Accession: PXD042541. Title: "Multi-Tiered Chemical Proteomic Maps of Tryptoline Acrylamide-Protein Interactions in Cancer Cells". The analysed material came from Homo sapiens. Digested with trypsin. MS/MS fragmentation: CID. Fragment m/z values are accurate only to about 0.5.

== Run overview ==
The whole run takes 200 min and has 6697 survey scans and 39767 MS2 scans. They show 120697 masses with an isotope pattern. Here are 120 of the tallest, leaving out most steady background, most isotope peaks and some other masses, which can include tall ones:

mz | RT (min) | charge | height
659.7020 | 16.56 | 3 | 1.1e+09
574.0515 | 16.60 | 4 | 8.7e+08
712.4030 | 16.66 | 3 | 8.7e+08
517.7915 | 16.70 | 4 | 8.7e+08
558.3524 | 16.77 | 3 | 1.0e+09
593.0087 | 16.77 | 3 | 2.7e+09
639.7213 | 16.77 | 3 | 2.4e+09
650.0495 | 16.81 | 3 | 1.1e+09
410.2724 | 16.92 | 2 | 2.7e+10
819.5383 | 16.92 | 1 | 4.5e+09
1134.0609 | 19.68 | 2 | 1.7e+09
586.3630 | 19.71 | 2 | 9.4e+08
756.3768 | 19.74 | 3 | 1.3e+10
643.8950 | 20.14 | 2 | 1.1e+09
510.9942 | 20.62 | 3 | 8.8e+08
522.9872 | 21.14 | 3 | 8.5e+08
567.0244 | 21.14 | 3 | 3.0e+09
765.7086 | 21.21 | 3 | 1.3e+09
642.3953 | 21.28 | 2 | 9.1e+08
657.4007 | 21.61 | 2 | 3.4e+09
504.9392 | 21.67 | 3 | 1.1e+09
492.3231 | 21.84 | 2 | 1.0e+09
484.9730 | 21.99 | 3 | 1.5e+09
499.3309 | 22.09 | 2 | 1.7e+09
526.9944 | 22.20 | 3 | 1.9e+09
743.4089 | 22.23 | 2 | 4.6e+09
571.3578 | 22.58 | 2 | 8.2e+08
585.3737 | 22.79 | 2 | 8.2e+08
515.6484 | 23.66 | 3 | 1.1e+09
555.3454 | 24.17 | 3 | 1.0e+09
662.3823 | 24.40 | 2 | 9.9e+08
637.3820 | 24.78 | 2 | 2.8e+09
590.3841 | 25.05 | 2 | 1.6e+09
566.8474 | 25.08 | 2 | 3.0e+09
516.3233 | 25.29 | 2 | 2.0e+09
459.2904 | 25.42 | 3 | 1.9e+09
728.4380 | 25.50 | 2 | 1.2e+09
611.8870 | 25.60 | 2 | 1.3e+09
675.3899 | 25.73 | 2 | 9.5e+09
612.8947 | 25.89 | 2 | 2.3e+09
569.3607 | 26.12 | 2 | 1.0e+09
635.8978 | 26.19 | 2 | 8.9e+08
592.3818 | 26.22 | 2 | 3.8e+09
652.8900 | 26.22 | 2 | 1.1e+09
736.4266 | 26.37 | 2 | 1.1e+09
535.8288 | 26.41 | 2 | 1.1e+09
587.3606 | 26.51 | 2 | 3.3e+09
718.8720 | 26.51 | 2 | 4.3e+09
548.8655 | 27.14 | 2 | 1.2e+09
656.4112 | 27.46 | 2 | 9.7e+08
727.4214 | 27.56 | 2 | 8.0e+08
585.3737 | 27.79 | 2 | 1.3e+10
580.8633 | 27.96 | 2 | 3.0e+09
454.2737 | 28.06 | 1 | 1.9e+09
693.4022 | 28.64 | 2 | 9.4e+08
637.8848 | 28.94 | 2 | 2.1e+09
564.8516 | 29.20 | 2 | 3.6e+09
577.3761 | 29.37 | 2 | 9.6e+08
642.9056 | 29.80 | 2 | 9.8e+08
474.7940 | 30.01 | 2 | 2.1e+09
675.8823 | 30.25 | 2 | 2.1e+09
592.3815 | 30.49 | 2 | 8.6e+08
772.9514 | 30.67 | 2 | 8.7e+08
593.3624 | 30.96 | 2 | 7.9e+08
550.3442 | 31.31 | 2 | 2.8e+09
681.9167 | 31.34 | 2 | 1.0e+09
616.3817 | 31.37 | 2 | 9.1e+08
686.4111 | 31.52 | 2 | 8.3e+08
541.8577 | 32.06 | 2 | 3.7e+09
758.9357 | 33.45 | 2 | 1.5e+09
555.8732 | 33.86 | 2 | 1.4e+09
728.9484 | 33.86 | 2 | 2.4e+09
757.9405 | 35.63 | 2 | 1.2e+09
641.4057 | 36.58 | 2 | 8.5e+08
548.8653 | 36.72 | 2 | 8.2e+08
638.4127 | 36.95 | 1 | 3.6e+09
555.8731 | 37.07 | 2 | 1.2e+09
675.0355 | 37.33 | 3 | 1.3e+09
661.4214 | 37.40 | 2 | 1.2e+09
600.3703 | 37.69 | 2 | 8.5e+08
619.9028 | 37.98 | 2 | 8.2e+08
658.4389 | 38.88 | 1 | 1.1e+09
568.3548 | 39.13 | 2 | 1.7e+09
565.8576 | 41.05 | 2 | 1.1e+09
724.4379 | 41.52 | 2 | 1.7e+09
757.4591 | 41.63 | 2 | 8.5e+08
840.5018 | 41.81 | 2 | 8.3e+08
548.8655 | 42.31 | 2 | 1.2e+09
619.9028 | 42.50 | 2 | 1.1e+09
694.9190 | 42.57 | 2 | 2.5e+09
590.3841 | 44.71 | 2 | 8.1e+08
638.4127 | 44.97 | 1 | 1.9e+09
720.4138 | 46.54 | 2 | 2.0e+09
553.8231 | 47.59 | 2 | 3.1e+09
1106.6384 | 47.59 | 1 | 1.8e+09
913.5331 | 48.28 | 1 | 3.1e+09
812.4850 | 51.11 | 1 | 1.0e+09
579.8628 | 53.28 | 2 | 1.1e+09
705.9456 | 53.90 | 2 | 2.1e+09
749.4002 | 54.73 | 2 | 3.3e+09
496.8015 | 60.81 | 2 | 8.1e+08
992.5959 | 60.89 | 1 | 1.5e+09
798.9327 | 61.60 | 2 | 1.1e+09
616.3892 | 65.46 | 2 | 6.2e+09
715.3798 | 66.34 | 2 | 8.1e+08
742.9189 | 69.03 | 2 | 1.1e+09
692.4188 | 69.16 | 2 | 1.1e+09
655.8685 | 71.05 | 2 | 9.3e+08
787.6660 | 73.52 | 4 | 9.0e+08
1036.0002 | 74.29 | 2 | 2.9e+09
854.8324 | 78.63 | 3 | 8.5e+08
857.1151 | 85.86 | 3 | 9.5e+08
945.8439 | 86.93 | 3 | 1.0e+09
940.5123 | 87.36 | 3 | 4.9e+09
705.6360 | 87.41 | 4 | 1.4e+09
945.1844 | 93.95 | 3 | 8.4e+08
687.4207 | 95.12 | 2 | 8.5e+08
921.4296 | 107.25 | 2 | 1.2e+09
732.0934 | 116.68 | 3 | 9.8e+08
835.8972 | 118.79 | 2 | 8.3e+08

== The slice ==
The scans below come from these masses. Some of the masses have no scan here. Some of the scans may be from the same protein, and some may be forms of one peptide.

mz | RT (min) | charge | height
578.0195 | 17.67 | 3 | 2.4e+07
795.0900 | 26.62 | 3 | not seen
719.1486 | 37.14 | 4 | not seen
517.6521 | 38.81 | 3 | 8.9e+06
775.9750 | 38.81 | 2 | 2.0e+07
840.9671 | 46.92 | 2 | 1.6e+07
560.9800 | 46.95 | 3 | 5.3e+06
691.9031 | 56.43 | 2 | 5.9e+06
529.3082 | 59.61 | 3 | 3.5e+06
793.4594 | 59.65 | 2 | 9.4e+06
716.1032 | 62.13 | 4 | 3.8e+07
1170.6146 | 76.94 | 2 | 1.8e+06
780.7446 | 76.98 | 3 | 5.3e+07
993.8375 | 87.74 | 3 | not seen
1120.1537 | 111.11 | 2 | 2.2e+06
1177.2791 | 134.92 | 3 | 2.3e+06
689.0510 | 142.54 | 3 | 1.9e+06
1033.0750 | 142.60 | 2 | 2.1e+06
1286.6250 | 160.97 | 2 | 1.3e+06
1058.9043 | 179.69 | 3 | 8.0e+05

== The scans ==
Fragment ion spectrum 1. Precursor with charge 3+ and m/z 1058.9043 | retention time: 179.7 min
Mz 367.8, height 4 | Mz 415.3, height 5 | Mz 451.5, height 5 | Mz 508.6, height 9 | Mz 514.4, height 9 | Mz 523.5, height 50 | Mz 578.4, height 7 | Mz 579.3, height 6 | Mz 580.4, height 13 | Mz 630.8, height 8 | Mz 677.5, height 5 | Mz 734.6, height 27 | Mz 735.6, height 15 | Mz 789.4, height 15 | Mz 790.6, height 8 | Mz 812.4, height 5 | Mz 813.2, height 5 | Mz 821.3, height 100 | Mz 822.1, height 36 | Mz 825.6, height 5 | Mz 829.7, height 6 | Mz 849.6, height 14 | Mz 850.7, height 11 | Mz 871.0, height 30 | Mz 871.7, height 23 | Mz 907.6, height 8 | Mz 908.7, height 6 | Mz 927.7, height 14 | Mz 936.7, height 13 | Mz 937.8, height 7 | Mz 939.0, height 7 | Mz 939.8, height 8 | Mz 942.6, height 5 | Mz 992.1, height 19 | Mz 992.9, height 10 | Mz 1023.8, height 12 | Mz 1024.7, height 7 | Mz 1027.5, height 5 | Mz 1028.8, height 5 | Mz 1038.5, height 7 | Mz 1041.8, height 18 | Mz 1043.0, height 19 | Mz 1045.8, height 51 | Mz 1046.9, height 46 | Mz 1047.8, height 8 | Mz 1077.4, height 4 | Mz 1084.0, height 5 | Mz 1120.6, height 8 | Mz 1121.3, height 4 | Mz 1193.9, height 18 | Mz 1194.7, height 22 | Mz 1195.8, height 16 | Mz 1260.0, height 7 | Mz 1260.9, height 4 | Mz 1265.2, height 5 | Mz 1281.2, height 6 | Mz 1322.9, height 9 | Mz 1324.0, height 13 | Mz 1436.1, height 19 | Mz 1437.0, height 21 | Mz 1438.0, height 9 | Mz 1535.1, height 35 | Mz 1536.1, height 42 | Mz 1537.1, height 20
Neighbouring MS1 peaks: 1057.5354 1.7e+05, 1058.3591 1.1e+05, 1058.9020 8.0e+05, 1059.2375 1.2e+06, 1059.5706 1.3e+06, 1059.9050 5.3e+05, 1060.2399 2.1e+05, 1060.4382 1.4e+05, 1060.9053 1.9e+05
Annotation: no ion series assigned
Plausible peptides: no reliable match

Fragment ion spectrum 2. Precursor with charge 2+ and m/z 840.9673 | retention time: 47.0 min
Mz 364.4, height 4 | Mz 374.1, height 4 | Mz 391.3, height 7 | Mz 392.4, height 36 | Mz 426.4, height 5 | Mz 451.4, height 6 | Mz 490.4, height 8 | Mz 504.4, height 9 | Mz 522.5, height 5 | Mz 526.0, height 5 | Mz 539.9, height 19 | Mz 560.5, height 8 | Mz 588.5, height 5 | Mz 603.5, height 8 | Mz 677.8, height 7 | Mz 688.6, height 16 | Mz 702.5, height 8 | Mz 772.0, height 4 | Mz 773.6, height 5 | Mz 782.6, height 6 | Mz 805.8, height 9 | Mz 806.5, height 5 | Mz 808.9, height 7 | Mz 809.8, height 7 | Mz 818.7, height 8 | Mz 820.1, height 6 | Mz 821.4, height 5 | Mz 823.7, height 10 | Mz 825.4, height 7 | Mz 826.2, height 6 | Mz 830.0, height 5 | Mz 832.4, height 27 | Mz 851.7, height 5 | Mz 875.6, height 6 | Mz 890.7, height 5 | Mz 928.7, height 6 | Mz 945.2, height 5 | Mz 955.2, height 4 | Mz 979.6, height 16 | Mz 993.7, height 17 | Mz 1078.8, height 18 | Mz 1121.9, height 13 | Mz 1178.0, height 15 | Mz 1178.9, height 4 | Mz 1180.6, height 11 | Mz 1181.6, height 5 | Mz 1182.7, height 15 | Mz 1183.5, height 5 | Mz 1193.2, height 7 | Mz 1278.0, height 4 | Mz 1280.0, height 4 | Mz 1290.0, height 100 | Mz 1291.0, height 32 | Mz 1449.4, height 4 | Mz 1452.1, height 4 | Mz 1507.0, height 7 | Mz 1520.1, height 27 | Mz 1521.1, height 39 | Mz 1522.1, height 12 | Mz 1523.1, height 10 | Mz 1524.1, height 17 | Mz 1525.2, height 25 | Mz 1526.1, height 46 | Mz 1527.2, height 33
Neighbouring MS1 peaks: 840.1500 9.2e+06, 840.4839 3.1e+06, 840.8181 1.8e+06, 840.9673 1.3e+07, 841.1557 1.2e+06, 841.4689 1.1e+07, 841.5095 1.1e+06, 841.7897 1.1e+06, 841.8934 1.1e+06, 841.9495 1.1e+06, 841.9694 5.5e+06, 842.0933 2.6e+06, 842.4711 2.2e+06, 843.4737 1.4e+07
Annotation: 364.4 [a1]; 391.3 [y3]; 392.4 [b1]; 504.4 [y4]; 560.5 [b3]; 603.5 [y5]; 688.6 [b4]; 702.5 [y6]; 823.7 [a5]; 832.4 [prec-H2O(2+)]; 851.7 [b5]; 979.6 [b6]; 993.7 [y8]; 1078.8 [b7]; 1121.9 [y9]; 1178.0 [b8]; 1178.9 [b8 13C]; 1290.0 [y11]; 1291.0 [y11 13C]; 1507.0 [b11]
Plausible peptides:
1) [TMTpro]-SPAQYQVVLSER, probability 99%

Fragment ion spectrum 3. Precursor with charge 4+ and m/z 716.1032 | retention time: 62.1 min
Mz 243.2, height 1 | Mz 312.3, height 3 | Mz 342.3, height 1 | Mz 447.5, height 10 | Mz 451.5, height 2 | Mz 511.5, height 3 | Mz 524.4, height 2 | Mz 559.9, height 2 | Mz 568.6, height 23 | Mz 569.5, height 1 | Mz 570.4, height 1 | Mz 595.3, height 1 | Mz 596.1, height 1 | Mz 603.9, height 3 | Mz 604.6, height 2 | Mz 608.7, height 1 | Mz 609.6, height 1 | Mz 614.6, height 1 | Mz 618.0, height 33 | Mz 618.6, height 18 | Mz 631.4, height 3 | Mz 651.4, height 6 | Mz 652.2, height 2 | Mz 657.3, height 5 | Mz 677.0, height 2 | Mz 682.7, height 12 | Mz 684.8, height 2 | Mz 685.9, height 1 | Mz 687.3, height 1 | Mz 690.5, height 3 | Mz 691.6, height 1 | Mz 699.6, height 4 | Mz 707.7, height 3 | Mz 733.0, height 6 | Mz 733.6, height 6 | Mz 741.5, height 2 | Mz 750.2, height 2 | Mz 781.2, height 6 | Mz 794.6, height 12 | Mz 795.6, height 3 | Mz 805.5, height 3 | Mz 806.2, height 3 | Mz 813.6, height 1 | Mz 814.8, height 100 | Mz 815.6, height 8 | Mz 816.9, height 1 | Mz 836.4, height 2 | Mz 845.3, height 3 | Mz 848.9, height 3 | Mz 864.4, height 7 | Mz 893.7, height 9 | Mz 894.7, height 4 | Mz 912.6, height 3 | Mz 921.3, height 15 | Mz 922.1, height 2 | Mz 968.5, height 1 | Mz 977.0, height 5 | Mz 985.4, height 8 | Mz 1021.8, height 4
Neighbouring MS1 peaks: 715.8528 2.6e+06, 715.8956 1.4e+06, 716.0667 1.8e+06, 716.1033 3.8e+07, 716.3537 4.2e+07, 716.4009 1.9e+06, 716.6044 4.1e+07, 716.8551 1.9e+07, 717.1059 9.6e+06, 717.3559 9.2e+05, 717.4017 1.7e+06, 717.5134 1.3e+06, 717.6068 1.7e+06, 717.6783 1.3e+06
Annotation: 312.3 [y2]; 447.5 [b4(2+)]; 568.6 [b6(2+)]; 618.0 [b7(2+)]; 631.4 [b2]; 657.3 [y16(3+)]; 682.7 [y11(2+)]; 733.0 [y12(2+)]; 794.6 [b3]; 795.6 [b3 13C]; 814.8 [y13(2+)]; 864.4 [y14(2+)]; 893.7 [b4]; 894.7 [b4 13C]; 921.3 [y15(2+)]; 985.4 [y16(2+)]; 1021.8 [b5]
Plausible peptides:
1) [TMTpro]-YYYVQNVYTPVDEHVYPDHR, probability 99%

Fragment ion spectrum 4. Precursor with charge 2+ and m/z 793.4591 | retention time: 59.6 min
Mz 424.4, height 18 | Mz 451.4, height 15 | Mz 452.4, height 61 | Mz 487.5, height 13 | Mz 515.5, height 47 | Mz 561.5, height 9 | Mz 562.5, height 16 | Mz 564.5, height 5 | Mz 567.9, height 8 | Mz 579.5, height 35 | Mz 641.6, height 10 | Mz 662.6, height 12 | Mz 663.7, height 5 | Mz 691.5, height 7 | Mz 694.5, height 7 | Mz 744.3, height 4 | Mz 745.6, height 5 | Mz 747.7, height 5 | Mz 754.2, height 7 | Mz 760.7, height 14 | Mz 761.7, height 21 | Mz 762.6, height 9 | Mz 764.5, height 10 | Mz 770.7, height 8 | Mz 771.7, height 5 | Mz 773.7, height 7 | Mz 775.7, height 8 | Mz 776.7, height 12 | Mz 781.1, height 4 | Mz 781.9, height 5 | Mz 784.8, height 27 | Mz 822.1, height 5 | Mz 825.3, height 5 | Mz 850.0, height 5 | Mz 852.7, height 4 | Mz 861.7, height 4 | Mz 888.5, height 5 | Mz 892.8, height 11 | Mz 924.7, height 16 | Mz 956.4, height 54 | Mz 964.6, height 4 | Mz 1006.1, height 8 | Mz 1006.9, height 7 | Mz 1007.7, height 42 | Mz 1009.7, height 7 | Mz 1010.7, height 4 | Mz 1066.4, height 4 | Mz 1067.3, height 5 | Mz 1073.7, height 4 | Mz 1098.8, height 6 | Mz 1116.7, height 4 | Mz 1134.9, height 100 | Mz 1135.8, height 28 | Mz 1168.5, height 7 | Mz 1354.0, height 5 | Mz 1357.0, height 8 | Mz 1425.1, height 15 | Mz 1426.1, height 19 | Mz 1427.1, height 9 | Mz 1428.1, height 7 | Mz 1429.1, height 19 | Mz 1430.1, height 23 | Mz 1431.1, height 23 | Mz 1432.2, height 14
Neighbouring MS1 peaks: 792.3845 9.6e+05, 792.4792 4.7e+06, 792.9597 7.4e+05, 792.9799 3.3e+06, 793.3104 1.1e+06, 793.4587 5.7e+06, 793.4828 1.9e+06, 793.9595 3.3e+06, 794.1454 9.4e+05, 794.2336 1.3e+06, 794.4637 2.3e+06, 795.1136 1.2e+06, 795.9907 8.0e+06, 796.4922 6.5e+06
Annotation: 424.4 [a1]; 451.4 [y1]; 452.4 [b1]; 561.5 [y2-H2O]; 562.5 [y2-NH3]; 579.5 [y2]; 662.6 [b3]; 663.7 [b3 13C]; 694.5 [y3]; 745.6 [b4-H2O]; 784.8 [prec-H2O(2+)]; 892.8 [b5]; 924.7 [y5]; 1007.7 [b6]; 1116.7 [y7-H2O]; 1134.9 [y7]; 1135.8 [b7]
Plausible peptides:
1) [TMTpro]-FPLTEDQK[TMTpro], probability 95%

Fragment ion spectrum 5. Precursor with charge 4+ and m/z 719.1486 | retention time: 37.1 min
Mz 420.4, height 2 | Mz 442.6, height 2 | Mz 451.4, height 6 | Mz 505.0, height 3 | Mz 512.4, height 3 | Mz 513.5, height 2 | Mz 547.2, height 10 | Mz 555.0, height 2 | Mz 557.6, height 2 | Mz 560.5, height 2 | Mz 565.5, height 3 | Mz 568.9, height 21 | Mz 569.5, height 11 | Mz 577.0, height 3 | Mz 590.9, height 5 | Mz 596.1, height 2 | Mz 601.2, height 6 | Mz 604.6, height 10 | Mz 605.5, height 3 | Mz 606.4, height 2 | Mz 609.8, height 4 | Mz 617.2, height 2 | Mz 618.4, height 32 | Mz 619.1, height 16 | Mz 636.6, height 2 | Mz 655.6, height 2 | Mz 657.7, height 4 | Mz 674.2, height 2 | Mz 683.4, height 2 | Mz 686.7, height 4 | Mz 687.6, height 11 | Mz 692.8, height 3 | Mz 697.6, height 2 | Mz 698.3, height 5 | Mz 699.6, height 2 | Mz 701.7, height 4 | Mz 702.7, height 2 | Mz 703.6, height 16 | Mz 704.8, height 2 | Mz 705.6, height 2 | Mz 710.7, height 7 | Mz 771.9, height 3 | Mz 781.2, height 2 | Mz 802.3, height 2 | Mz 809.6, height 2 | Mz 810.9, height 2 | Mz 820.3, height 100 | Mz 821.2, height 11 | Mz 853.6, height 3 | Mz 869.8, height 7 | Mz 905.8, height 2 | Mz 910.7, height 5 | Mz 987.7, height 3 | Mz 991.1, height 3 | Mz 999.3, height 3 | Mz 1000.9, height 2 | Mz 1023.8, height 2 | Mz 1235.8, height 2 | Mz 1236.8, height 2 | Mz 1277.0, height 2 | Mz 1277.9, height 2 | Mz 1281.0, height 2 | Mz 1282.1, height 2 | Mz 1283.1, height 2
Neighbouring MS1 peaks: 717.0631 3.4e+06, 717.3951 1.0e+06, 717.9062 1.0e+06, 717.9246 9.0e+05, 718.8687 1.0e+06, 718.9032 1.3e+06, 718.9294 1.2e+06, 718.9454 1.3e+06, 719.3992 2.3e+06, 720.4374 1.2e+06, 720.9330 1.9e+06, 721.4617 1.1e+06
Annotation: 451.4 [y1]; 547.2 [y9(3+)]; 568.9 [b6(2+)]; 618.4 [b7(2+)]; 820.3 [y9(2+)]
Plausible peptides:
1) [TMTpro]-EHC[Carbamidomethyl]YNQVPVELSTEK[TMTpro]K[TMTpro], probability 99%

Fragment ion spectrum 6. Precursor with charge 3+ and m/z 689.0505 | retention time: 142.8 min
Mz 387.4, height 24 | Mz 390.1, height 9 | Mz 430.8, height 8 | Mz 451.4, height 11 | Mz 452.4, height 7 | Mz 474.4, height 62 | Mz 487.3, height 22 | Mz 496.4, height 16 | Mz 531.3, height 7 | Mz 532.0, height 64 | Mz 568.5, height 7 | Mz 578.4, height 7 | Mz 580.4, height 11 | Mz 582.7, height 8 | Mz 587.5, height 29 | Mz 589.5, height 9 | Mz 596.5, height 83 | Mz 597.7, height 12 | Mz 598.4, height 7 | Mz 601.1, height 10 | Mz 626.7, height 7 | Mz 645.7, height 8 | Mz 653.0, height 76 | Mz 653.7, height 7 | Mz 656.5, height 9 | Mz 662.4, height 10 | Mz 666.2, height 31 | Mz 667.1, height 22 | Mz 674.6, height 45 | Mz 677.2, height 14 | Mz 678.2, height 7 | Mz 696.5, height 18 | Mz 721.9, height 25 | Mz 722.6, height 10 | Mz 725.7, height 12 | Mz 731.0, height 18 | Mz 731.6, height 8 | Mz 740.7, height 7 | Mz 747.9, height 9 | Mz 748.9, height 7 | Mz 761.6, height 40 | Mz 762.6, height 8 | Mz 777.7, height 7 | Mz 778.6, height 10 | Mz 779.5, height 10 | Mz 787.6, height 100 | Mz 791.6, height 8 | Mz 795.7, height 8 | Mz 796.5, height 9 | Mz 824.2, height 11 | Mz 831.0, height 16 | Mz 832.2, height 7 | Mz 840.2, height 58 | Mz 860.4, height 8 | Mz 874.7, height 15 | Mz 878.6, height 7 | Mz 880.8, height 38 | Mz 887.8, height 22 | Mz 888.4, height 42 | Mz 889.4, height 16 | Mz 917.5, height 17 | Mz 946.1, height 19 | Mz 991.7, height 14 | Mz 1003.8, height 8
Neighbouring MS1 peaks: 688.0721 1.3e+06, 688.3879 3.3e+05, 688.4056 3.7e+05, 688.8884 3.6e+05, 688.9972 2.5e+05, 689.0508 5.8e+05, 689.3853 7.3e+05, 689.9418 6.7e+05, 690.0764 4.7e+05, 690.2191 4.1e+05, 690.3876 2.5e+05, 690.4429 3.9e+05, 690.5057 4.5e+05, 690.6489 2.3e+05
Annotation: 387.4 [y3]; 474.4 [y4]; 587.5 [y5]; 596.5 [b8(2+)]; 653.0 [b9(2+)]; 656.5 [y6-H2O]; 674.6 [y6]; 696.5 [b10(2+)]; 761.6 [y7]; 762.6 [y7 13C]; 787.6 [b12-H2O(2+)]; 791.6 [b4]; 796.5 [b12(2+)]; 840.2 [b13(2+)]; 874.7 [y8]; 878.6 [b5]; 880.8 [b14-H2O(2+)]; 946.1 [b15(2+)]; 991.7 [b6]; 1003.8 [y9]
Plausible peptides:
1) [TMTpro]-LDEESLAELSSLSVLR, probability 99%

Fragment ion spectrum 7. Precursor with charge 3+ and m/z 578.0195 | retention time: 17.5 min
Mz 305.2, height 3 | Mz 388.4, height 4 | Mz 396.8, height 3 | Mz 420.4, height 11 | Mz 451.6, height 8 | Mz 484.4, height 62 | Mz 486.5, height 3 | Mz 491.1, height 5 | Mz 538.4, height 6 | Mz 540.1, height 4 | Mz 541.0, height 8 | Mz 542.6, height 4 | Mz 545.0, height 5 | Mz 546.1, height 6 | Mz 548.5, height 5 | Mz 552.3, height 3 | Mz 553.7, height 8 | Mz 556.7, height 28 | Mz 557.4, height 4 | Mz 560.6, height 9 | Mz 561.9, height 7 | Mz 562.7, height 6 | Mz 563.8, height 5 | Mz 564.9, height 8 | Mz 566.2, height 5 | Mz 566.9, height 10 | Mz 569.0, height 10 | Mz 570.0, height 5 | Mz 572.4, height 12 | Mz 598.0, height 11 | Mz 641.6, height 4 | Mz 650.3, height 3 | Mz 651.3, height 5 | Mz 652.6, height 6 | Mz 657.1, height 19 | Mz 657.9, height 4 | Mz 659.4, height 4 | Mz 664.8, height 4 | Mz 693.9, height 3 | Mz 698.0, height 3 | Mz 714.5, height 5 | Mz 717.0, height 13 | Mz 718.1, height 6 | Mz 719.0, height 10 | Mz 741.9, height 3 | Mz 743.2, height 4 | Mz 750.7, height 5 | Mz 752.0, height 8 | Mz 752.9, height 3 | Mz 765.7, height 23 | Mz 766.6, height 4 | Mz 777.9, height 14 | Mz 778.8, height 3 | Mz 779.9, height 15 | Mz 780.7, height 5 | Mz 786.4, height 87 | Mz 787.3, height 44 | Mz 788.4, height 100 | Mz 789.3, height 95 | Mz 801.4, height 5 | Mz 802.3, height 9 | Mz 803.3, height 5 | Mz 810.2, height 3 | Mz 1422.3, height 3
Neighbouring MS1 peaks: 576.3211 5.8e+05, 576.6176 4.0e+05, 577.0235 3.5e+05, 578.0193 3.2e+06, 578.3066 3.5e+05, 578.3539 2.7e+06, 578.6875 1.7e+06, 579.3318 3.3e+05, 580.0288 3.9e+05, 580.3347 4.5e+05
Annotation: 420.4 [b1]; 451.6 [y1]; 484.4 [b3(2+)]; 538.4 [y2]; 541.0 [b4(2+)]; 572.4 [prec-H2O(3+)]; 598.0 [b5(2+)]; 641.6 [b6(2+)]; 652.6 [y3]; 657.1 [y6(2+)]; 765.7 [y4]; 766.6 [y4 13C]
Plausible peptides:
1) [TMTpro]-DK[TMTpro]DLNSK[TMTpro], probability 99%

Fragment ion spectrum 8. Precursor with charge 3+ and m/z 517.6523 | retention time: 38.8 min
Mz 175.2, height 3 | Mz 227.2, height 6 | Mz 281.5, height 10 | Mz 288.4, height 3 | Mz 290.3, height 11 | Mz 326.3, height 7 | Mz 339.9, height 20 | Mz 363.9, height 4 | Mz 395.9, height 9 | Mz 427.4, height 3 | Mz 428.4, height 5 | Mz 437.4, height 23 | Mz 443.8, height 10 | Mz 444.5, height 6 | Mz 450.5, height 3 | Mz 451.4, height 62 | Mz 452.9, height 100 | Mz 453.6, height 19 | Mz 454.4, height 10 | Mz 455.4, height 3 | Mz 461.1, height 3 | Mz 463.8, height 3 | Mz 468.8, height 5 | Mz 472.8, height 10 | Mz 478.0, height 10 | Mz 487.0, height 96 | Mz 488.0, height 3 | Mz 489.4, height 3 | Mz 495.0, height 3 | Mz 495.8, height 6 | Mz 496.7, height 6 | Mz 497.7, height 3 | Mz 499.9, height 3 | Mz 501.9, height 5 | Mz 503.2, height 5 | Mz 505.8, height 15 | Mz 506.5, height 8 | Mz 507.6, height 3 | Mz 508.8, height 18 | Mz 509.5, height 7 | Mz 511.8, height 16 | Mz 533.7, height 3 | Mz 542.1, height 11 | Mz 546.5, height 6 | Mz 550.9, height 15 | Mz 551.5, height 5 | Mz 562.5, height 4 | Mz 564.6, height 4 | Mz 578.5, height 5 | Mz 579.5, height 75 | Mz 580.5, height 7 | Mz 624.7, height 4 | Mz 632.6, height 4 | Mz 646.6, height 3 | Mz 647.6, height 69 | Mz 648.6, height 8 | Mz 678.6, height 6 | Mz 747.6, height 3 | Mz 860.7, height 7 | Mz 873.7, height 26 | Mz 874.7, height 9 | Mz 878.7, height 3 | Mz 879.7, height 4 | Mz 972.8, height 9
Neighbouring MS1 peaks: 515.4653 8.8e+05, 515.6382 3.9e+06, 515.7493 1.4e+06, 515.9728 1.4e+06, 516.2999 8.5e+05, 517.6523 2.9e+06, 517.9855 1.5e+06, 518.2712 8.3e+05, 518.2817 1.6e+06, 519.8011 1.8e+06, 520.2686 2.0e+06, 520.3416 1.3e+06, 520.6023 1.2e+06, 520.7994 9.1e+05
Annotation: 290.3 [y2(2+)]; 339.9 [y3(2+)]; 437.4 [b6(2+)]; 451.4 [y1]; 452.9 [y5(2+)]; 478.0 [b7-H2O(2+)]; 487.0 [b7(2+)]; 511.8 [prec-H2O(3+)]; 542.1 [b8-H2O(2+)]; 546.5 [b3]; 550.9 [b8(2+)]; 562.5 [y2-NH3]; 579.5 [y2]; 580.5 [y2 13C]; 647.6 [b4]; 648.6 [b4 13C]; 678.6 [y3]; 873.7 [b6]; 874.7 [b6 13C]; 972.8 [b7]
Plausible peptides:
1) [TMTpro]-AGLTPEVQK[TMTpro], probability 99%

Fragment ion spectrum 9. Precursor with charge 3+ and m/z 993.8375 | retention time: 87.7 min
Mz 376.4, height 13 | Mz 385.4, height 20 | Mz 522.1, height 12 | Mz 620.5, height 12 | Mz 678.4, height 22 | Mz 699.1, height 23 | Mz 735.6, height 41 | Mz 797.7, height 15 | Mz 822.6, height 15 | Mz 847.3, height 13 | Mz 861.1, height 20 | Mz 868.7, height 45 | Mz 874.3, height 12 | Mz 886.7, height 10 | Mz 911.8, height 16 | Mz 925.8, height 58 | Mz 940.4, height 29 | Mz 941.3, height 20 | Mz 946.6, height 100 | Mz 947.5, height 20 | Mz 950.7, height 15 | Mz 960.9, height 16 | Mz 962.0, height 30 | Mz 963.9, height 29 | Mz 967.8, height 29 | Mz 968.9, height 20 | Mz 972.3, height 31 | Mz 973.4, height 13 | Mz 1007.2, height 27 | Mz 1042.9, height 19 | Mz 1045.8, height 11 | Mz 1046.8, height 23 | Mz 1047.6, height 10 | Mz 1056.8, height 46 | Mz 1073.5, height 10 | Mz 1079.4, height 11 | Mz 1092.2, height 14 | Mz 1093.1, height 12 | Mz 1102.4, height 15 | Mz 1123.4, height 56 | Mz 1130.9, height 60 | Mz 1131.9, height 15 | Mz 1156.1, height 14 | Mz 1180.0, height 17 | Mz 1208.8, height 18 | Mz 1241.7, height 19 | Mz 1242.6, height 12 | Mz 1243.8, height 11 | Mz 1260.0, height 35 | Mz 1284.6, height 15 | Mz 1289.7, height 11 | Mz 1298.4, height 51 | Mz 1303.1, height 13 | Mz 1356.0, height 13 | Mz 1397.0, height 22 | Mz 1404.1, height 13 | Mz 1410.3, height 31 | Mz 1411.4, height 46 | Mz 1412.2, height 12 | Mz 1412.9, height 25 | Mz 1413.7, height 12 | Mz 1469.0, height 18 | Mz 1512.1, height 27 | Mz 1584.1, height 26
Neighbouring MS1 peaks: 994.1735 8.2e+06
Annotation: 376.4 [b1]; 385.4 [y3]; 620.5 [b3]; 699.1 [y12(2+)]; 735.6 [b4]; 797.7 [y7]; 822.6 [b5]; 861.1 [b14(2+)]; 868.7 [y8]; 886.7 [y15(2+)]; 925.8 [b15(2+)]; 950.7 [b7]; 967.8 [y9]; 968.9 [y9 13C]; 972.3 [y17(2+)]; 1056.8 [b17(2+)]; 1092.2 [b18(2+)]; 1123.4 [y21(2+)]; 1130.9 [y10]; 1131.9 [y10 13C]; 1156.1 [b19(2+)]; 1208.8 [b10]; 1260.0 [y11]; 1298.4 [b22(2+)]; 1303.1 [y24(2+)]; 1356.0 [b11]; 1397.0 [y12]; 1469.0 [b12]; 1584.1 [b13]
Plausible peptides:
1) [TMTpro]-AMIDSGASGNFIDHEYVAQNGIPLR, probability 99%

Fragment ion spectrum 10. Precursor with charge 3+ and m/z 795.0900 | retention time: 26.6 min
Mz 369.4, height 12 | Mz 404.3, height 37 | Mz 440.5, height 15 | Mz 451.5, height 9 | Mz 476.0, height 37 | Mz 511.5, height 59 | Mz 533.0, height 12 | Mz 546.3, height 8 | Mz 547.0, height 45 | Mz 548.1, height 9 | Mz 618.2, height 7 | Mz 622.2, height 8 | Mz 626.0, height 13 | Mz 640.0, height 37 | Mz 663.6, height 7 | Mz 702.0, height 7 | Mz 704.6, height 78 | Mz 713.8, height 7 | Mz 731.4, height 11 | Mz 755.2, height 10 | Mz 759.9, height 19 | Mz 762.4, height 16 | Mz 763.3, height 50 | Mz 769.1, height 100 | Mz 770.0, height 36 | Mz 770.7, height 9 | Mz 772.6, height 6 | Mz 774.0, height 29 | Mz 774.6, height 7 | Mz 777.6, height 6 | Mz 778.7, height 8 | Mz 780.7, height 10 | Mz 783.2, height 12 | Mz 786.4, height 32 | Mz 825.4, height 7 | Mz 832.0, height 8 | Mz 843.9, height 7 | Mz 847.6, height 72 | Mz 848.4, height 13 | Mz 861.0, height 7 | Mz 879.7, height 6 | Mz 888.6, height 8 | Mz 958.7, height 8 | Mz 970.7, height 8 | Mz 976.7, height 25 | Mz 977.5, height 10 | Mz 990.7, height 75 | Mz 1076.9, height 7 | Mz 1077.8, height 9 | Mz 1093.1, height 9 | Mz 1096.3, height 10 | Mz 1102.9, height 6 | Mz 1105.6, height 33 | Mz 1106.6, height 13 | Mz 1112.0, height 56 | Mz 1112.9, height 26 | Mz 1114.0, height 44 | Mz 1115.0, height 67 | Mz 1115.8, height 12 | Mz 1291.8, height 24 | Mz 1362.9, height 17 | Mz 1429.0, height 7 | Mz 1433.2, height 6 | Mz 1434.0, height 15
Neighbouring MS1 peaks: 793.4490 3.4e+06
Annotation: 369.4 [b1(2+)]; 404.3 [y4]; 440.5 [b3(2+)]; 476.0 [b4(2+)]; 511.5 [b5(2+)]; 547.0 [b6(2+)]; 640.0 [b7(2+)]; 663.6 [y7]; 704.6 [b8(2+)]; 769.1 [b9(2+)]; 780.7 [a2]; 847.6 [y9]; 848.4 [y9 13C]; 879.7 [b3]; 976.7 [y10]; 977.5 [y10 13C]; 990.7 [b14(2+)]; 1096.3 [b17-H2O(2+)]; 1105.6 [y11]; 1106.6 [y11 13C]; 1291.8 [y12]; 1362.9 [y13]
Plausible peptides:
1) [TMTpro]-K[TMTpro]AAAAAWEEPSSGN[Deamidated]GTAR, probability 98%

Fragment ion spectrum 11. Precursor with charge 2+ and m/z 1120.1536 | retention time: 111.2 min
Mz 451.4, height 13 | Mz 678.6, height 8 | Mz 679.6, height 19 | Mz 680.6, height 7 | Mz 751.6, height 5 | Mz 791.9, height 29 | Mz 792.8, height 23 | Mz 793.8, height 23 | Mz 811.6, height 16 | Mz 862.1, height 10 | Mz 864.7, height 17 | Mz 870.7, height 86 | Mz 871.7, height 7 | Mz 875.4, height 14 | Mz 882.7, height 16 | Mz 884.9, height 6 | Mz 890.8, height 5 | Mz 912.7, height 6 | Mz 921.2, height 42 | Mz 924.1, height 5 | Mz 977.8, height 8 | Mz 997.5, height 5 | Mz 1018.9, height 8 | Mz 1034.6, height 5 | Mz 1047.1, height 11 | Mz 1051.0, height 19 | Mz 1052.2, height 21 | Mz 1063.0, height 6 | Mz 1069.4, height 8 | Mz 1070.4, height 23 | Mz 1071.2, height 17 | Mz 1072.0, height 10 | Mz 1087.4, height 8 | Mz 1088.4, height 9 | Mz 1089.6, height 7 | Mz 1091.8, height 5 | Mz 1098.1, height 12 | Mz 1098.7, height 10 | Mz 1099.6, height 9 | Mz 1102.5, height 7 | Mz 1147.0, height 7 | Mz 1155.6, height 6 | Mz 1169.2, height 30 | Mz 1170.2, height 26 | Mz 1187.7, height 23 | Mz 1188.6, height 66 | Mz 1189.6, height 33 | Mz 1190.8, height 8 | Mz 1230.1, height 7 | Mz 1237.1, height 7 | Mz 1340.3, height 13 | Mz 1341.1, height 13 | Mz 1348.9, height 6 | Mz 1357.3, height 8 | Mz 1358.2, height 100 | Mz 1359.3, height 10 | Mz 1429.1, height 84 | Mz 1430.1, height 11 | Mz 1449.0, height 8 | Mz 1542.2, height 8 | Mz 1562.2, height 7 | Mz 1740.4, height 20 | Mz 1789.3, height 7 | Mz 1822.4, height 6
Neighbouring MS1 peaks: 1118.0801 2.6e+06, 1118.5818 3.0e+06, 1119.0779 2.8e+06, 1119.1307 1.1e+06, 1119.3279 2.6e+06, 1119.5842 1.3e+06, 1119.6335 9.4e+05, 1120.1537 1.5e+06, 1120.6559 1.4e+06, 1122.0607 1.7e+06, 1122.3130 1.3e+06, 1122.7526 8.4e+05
Annotation: 451.4 [y1]; 678.6 [y3]; 679.6 [y10(2+)]; 791.9 [y4]; 793.8 [b8-H2O]; 811.6 [b8]; 864.7 [b9-H2O]; 870.7 [y14(2+)]; 882.7 [b9]; 890.8 [y5]; 921.2 [y15(2+)]; 977.8 [y16(2+)]; 1018.9 [y6]; 1034.6 [y17(2+)]; 1063.0 [y18(2+)]; 1147.0 [y8]; 1341.1 [y10-NH3]; 1358.2 [y10]; 1359.3 [y10 13C]; 1429.1 [y11]; 1430.1 [y11 13C]; 1449.0 [b15]; 1542.2 [y12]; 1562.2 [b16]; 1740.4 [y14]; 1789.3 [b18]
Plausible peptides:
1) DGLITPTIAPNGAQVLQVK[TMTpro], probability 99%

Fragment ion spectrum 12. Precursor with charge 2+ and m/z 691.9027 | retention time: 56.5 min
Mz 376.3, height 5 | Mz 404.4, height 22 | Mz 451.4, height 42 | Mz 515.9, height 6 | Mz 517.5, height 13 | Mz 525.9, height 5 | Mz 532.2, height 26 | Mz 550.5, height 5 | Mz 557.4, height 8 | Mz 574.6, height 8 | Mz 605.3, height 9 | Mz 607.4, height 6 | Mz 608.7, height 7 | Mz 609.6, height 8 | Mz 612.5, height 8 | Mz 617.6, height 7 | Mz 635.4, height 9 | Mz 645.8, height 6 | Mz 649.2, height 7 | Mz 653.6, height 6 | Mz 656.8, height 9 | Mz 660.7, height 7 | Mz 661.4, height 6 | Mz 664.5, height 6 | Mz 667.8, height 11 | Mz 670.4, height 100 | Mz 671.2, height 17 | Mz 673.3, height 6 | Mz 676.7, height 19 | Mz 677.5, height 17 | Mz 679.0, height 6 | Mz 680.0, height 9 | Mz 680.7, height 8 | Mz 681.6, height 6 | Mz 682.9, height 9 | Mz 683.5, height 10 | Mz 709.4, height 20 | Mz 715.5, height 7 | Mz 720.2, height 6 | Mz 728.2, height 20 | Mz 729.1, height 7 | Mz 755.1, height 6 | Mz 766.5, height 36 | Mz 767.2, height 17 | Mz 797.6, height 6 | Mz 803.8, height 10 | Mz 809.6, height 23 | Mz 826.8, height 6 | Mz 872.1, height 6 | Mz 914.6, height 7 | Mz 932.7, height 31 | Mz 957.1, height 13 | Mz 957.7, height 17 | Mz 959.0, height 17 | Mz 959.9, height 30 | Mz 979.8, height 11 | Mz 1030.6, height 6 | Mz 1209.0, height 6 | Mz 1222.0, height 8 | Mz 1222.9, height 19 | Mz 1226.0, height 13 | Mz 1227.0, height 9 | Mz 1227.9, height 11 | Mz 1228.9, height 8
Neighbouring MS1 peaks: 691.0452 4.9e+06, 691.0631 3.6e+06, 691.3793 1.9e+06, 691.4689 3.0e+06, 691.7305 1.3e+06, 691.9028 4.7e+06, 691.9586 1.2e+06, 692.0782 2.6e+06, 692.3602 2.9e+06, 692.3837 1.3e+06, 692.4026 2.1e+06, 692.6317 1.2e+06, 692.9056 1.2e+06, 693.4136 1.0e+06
Annotation: 376.3 [a1]; 404.4 [b1 or y4]; 517.5 [y5]; 682.9 [prec-H2O(2+)]; 715.5 [y7]; 979.8 [y9 or b6]; 1209.0 [b9]
Plausible peptides:
1) [TMTpro]-VTYVVIGDGR, probability 75%

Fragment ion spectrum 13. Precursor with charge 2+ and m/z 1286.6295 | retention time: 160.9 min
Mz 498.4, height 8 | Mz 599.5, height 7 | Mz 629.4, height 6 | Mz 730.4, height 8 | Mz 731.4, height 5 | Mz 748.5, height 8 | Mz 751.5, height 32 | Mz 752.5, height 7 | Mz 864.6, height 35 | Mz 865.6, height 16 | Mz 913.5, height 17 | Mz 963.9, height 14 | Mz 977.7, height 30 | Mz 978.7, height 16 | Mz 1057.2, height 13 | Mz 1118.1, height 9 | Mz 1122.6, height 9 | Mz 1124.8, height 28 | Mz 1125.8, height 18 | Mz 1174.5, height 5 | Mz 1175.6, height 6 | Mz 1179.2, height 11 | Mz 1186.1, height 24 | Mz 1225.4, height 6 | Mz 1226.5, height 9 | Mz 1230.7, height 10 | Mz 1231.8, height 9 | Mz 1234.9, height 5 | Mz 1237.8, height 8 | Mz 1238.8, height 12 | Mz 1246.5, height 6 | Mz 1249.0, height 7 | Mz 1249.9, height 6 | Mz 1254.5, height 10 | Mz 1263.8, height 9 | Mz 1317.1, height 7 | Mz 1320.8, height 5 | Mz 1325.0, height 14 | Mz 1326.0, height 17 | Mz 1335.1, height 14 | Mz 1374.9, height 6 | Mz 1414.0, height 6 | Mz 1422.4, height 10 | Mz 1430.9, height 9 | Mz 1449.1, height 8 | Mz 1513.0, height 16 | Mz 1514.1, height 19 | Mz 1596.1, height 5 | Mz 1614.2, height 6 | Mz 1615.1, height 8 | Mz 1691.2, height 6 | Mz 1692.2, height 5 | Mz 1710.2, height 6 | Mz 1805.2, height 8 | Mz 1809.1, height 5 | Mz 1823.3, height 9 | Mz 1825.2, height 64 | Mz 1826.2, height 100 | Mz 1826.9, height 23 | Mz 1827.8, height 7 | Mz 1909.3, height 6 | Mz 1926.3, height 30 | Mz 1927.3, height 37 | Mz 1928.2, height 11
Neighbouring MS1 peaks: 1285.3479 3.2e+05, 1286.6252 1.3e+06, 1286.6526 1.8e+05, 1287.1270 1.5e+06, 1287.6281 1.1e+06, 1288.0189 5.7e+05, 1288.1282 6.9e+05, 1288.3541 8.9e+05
Annotation: no ion series assigned
Plausible peptides: no peptide assigned

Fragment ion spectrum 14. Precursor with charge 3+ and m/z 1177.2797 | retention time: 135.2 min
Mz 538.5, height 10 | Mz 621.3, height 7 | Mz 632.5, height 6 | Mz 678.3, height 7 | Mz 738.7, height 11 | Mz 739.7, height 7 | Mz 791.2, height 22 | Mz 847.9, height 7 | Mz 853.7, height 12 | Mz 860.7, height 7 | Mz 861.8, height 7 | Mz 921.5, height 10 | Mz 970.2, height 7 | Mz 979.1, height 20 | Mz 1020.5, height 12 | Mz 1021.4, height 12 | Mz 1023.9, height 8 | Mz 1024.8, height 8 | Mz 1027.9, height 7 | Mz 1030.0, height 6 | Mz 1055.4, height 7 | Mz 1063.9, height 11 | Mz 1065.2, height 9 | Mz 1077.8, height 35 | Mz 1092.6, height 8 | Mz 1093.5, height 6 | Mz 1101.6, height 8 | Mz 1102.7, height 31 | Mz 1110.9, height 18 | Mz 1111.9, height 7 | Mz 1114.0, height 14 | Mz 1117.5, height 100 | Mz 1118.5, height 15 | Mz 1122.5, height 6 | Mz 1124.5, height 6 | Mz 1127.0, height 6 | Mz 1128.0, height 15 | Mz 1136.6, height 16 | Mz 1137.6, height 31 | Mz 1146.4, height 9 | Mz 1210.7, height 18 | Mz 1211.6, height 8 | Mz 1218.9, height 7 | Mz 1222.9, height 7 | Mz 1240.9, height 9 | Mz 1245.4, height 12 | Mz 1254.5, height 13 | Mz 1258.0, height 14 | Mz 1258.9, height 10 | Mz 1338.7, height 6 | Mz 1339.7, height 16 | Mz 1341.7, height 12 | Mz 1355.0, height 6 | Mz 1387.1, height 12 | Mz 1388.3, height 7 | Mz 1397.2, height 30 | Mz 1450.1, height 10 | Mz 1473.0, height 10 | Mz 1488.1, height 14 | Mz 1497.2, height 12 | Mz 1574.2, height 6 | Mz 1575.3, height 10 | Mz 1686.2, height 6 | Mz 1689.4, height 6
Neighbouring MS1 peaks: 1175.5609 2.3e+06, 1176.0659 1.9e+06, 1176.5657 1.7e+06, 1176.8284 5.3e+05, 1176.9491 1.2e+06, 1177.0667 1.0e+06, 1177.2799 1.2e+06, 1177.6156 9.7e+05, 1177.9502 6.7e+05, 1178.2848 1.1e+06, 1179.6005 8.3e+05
Annotation: 538.5 [y2]; 632.5 [b3]; 678.3 [b9(2+)]; 738.7 [y4]; 739.7 [y4 13C]; 853.7 [y5]; 860.7 [b5]; 921.5 [b14(2+)]; 970.2 [b15-H2O(2+)]; 979.1 [b15(2+)]; 1023.9 [y7]; 1101.6 [b18(2+)]; 1110.9 [y8]; 1111.9 [y8 13C]; 1210.7 [b20(2+)]; 1240.9 [y9-NH3]; 1245.4 [b21-H2O(2+)]; 1254.5 [b21(2+)]; 1258.0 [y9]; 1258.9 [y9 13C]; 1355.0 [b9]; 1450.1 [y25(2+)]; 1473.0 [y12]; 1488.1 [b26-H2O(2+)]; 1497.2 [b26(2+)]; 1574.2 [y13]
Plausible peptides:
1) [TMTpro]-VLDLDHN[Deamidated]EISGTIEDTSGAFSGLDSLSK[TMTpro], probability 75%
2) [TMTpro]-VLDLDHNEISGTIEDTSGAFSGLDSLSK[TMTpro] as its M+1 isotope, probability 10%

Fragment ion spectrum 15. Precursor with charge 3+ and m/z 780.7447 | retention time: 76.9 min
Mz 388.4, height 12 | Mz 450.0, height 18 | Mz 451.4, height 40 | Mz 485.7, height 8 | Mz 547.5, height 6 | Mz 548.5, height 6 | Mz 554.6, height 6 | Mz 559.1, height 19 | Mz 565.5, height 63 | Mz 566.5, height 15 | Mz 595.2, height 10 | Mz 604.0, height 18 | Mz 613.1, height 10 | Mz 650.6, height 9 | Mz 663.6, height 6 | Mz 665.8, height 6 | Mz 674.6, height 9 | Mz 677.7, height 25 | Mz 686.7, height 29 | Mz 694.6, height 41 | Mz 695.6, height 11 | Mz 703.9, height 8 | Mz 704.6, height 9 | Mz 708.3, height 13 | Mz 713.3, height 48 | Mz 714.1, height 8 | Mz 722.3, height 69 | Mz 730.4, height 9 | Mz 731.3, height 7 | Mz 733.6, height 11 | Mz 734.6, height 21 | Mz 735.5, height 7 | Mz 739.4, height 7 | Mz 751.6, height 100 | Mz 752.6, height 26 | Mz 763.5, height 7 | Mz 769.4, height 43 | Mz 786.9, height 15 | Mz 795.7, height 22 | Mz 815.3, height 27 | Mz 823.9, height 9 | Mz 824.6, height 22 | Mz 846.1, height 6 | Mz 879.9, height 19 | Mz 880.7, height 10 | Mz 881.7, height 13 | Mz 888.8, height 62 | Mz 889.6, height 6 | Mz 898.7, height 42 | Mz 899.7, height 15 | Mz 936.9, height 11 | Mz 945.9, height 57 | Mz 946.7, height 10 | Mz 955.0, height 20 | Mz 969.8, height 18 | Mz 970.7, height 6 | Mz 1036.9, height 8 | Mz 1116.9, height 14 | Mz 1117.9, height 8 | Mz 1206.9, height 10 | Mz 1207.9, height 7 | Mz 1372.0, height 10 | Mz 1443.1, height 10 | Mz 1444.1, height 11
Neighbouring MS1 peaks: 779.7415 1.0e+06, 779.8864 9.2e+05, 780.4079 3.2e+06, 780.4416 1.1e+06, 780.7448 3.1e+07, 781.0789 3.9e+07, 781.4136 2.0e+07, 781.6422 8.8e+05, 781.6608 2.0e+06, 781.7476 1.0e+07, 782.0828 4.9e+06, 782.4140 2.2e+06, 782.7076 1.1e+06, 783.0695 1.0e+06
Annotation: 450.0 [y5(2+)]; 451.4 [y1]; 485.7 [y6(2+)]; 547.5 [y2-H2O]; 548.5 [y2-NH3]; 554.6 [b11-H2O(2+)]; 559.1 [y7(2+)]; 565.5 [y2]; 566.5 [y2 13C]; 604.0 [b12-H2O(2+)]; 613.1 [b12(2+)]; 650.6 [b6]; 686.7 [b13(2+)]; 694.6 [y3]; 695.6 [y3 13C]; 713.3 [b14-H2O(2+)]; 722.3 [b14(2+)]; 733.6 [b7-H2O or y4-H2O]; 734.6 [b7-NH3 or y4-NH3]; 751.6 [y4 or b7]; 795.7 [y12(2+) or b15(2+)]; 846.1 [y13(2+)]; 881.7 [y5-NH3]; 888.8 [b17(2+)]; 898.7 [y5]; 899.7 [y5 13C]; 945.9 [b18(2+)]; 969.8 [y6]; 970.7 [y6 13C]; 1116.9 [y7]; 1117.9 [y7 13C]; 1372.0 [b13]
Plausible peptides:
1) NHTLALTETGSVFAFGENK[TMTpro], probability 99%

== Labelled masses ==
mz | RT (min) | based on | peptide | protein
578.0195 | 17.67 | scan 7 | [TMTpro]-DK[TMTpro]DLNSK[TMTpro] | RTF1
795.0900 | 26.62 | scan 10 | [TMTpro]-K[TMTpro]AAAAAWEEPSSGN[Deamidated]GTAR | RCC2
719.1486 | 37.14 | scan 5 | [TMTpro]-EHC[Carbamidomethyl]YNQVPVELSTEK[TMTpro]K[TMTpro] | WRN
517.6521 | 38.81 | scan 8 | [TMTpro]-AGLTPEVQK[TMTpro] | WRN
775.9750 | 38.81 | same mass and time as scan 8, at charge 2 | [TMTpro]-AGLTPEVQK[TMTpro] | WRN
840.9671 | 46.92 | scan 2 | [TMTpro]-SPAQYQVVLSER | NAPRT
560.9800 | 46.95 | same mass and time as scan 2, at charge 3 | [TMTpro]-SPAQYQVVLSER | NAPRT
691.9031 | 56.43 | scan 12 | [TMTpro]-VTYVVIGDGR (uncertain) | EYA3, if the peptide is right
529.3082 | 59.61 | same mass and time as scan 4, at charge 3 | [TMTpro]-FPLTEDQK[TMTpro] | WRN
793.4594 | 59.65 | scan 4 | [TMTpro]-FPLTEDQK[TMTpro] | WRN
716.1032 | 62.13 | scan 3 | [TMTpro]-YYYVQNVYTPVDEHVYPDHR | PEG10
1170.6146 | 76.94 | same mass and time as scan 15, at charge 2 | NHTLALTETGSVFAFGENK[TMTpro] | RCC2
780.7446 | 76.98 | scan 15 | NHTLALTETGSVFAFGENK[TMTpro] | RCC2
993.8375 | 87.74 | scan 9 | [TMTpro]-AMIDSGASGNFIDHEYVAQNGIPLR | PEG10
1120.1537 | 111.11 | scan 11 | DGLITPTIAPNGAQVLQVK[TMTpro] | PEG10
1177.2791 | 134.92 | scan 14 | [TMTpro]-VLDLDHN[Deamidated]EISGTIEDTSGAFSGLDSLSK[TMTpro] (uncertain) | LRIG1
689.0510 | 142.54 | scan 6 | [TMTpro]-LDEESLAELSSLSVLR | LRIG1
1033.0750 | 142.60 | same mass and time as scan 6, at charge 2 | [TMTpro]-LDEESLAELSSLSVLR | LRIG1
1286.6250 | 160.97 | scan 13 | unknown | -
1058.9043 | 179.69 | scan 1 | unknown | -

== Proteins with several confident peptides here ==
- Scans 3, 9 and 11: 3 peptides of Retrotransposon-derived protein PEG10 (PEG10, Q86TG7). These scans cover residues 367-391, 508-527 and 568-586 of its 708 residues.
- Scans 4, 5 and 8: 3 peptides of Bifunctional 3'-5' exonuclease/ATP-dependent helicase WRN (WRN, Q14191). These scans cover residues 203-210, 1088-1103 and 1306-1314 of its 1432 residues.
- Scans 6 and 14: 2 peptides of Leucine-rich repeats and immunoglobulin-like domains protein 1 (LRIG1, Q96JA1). These scans cover residues 322-337 and 359-386 of its 1093 residues.
- Scans 10 and 15: 2 peptides of Protein RCC2 (RCC2, Q9P258). These scans cover residues 5-22 and 212-230 of its 522 residues.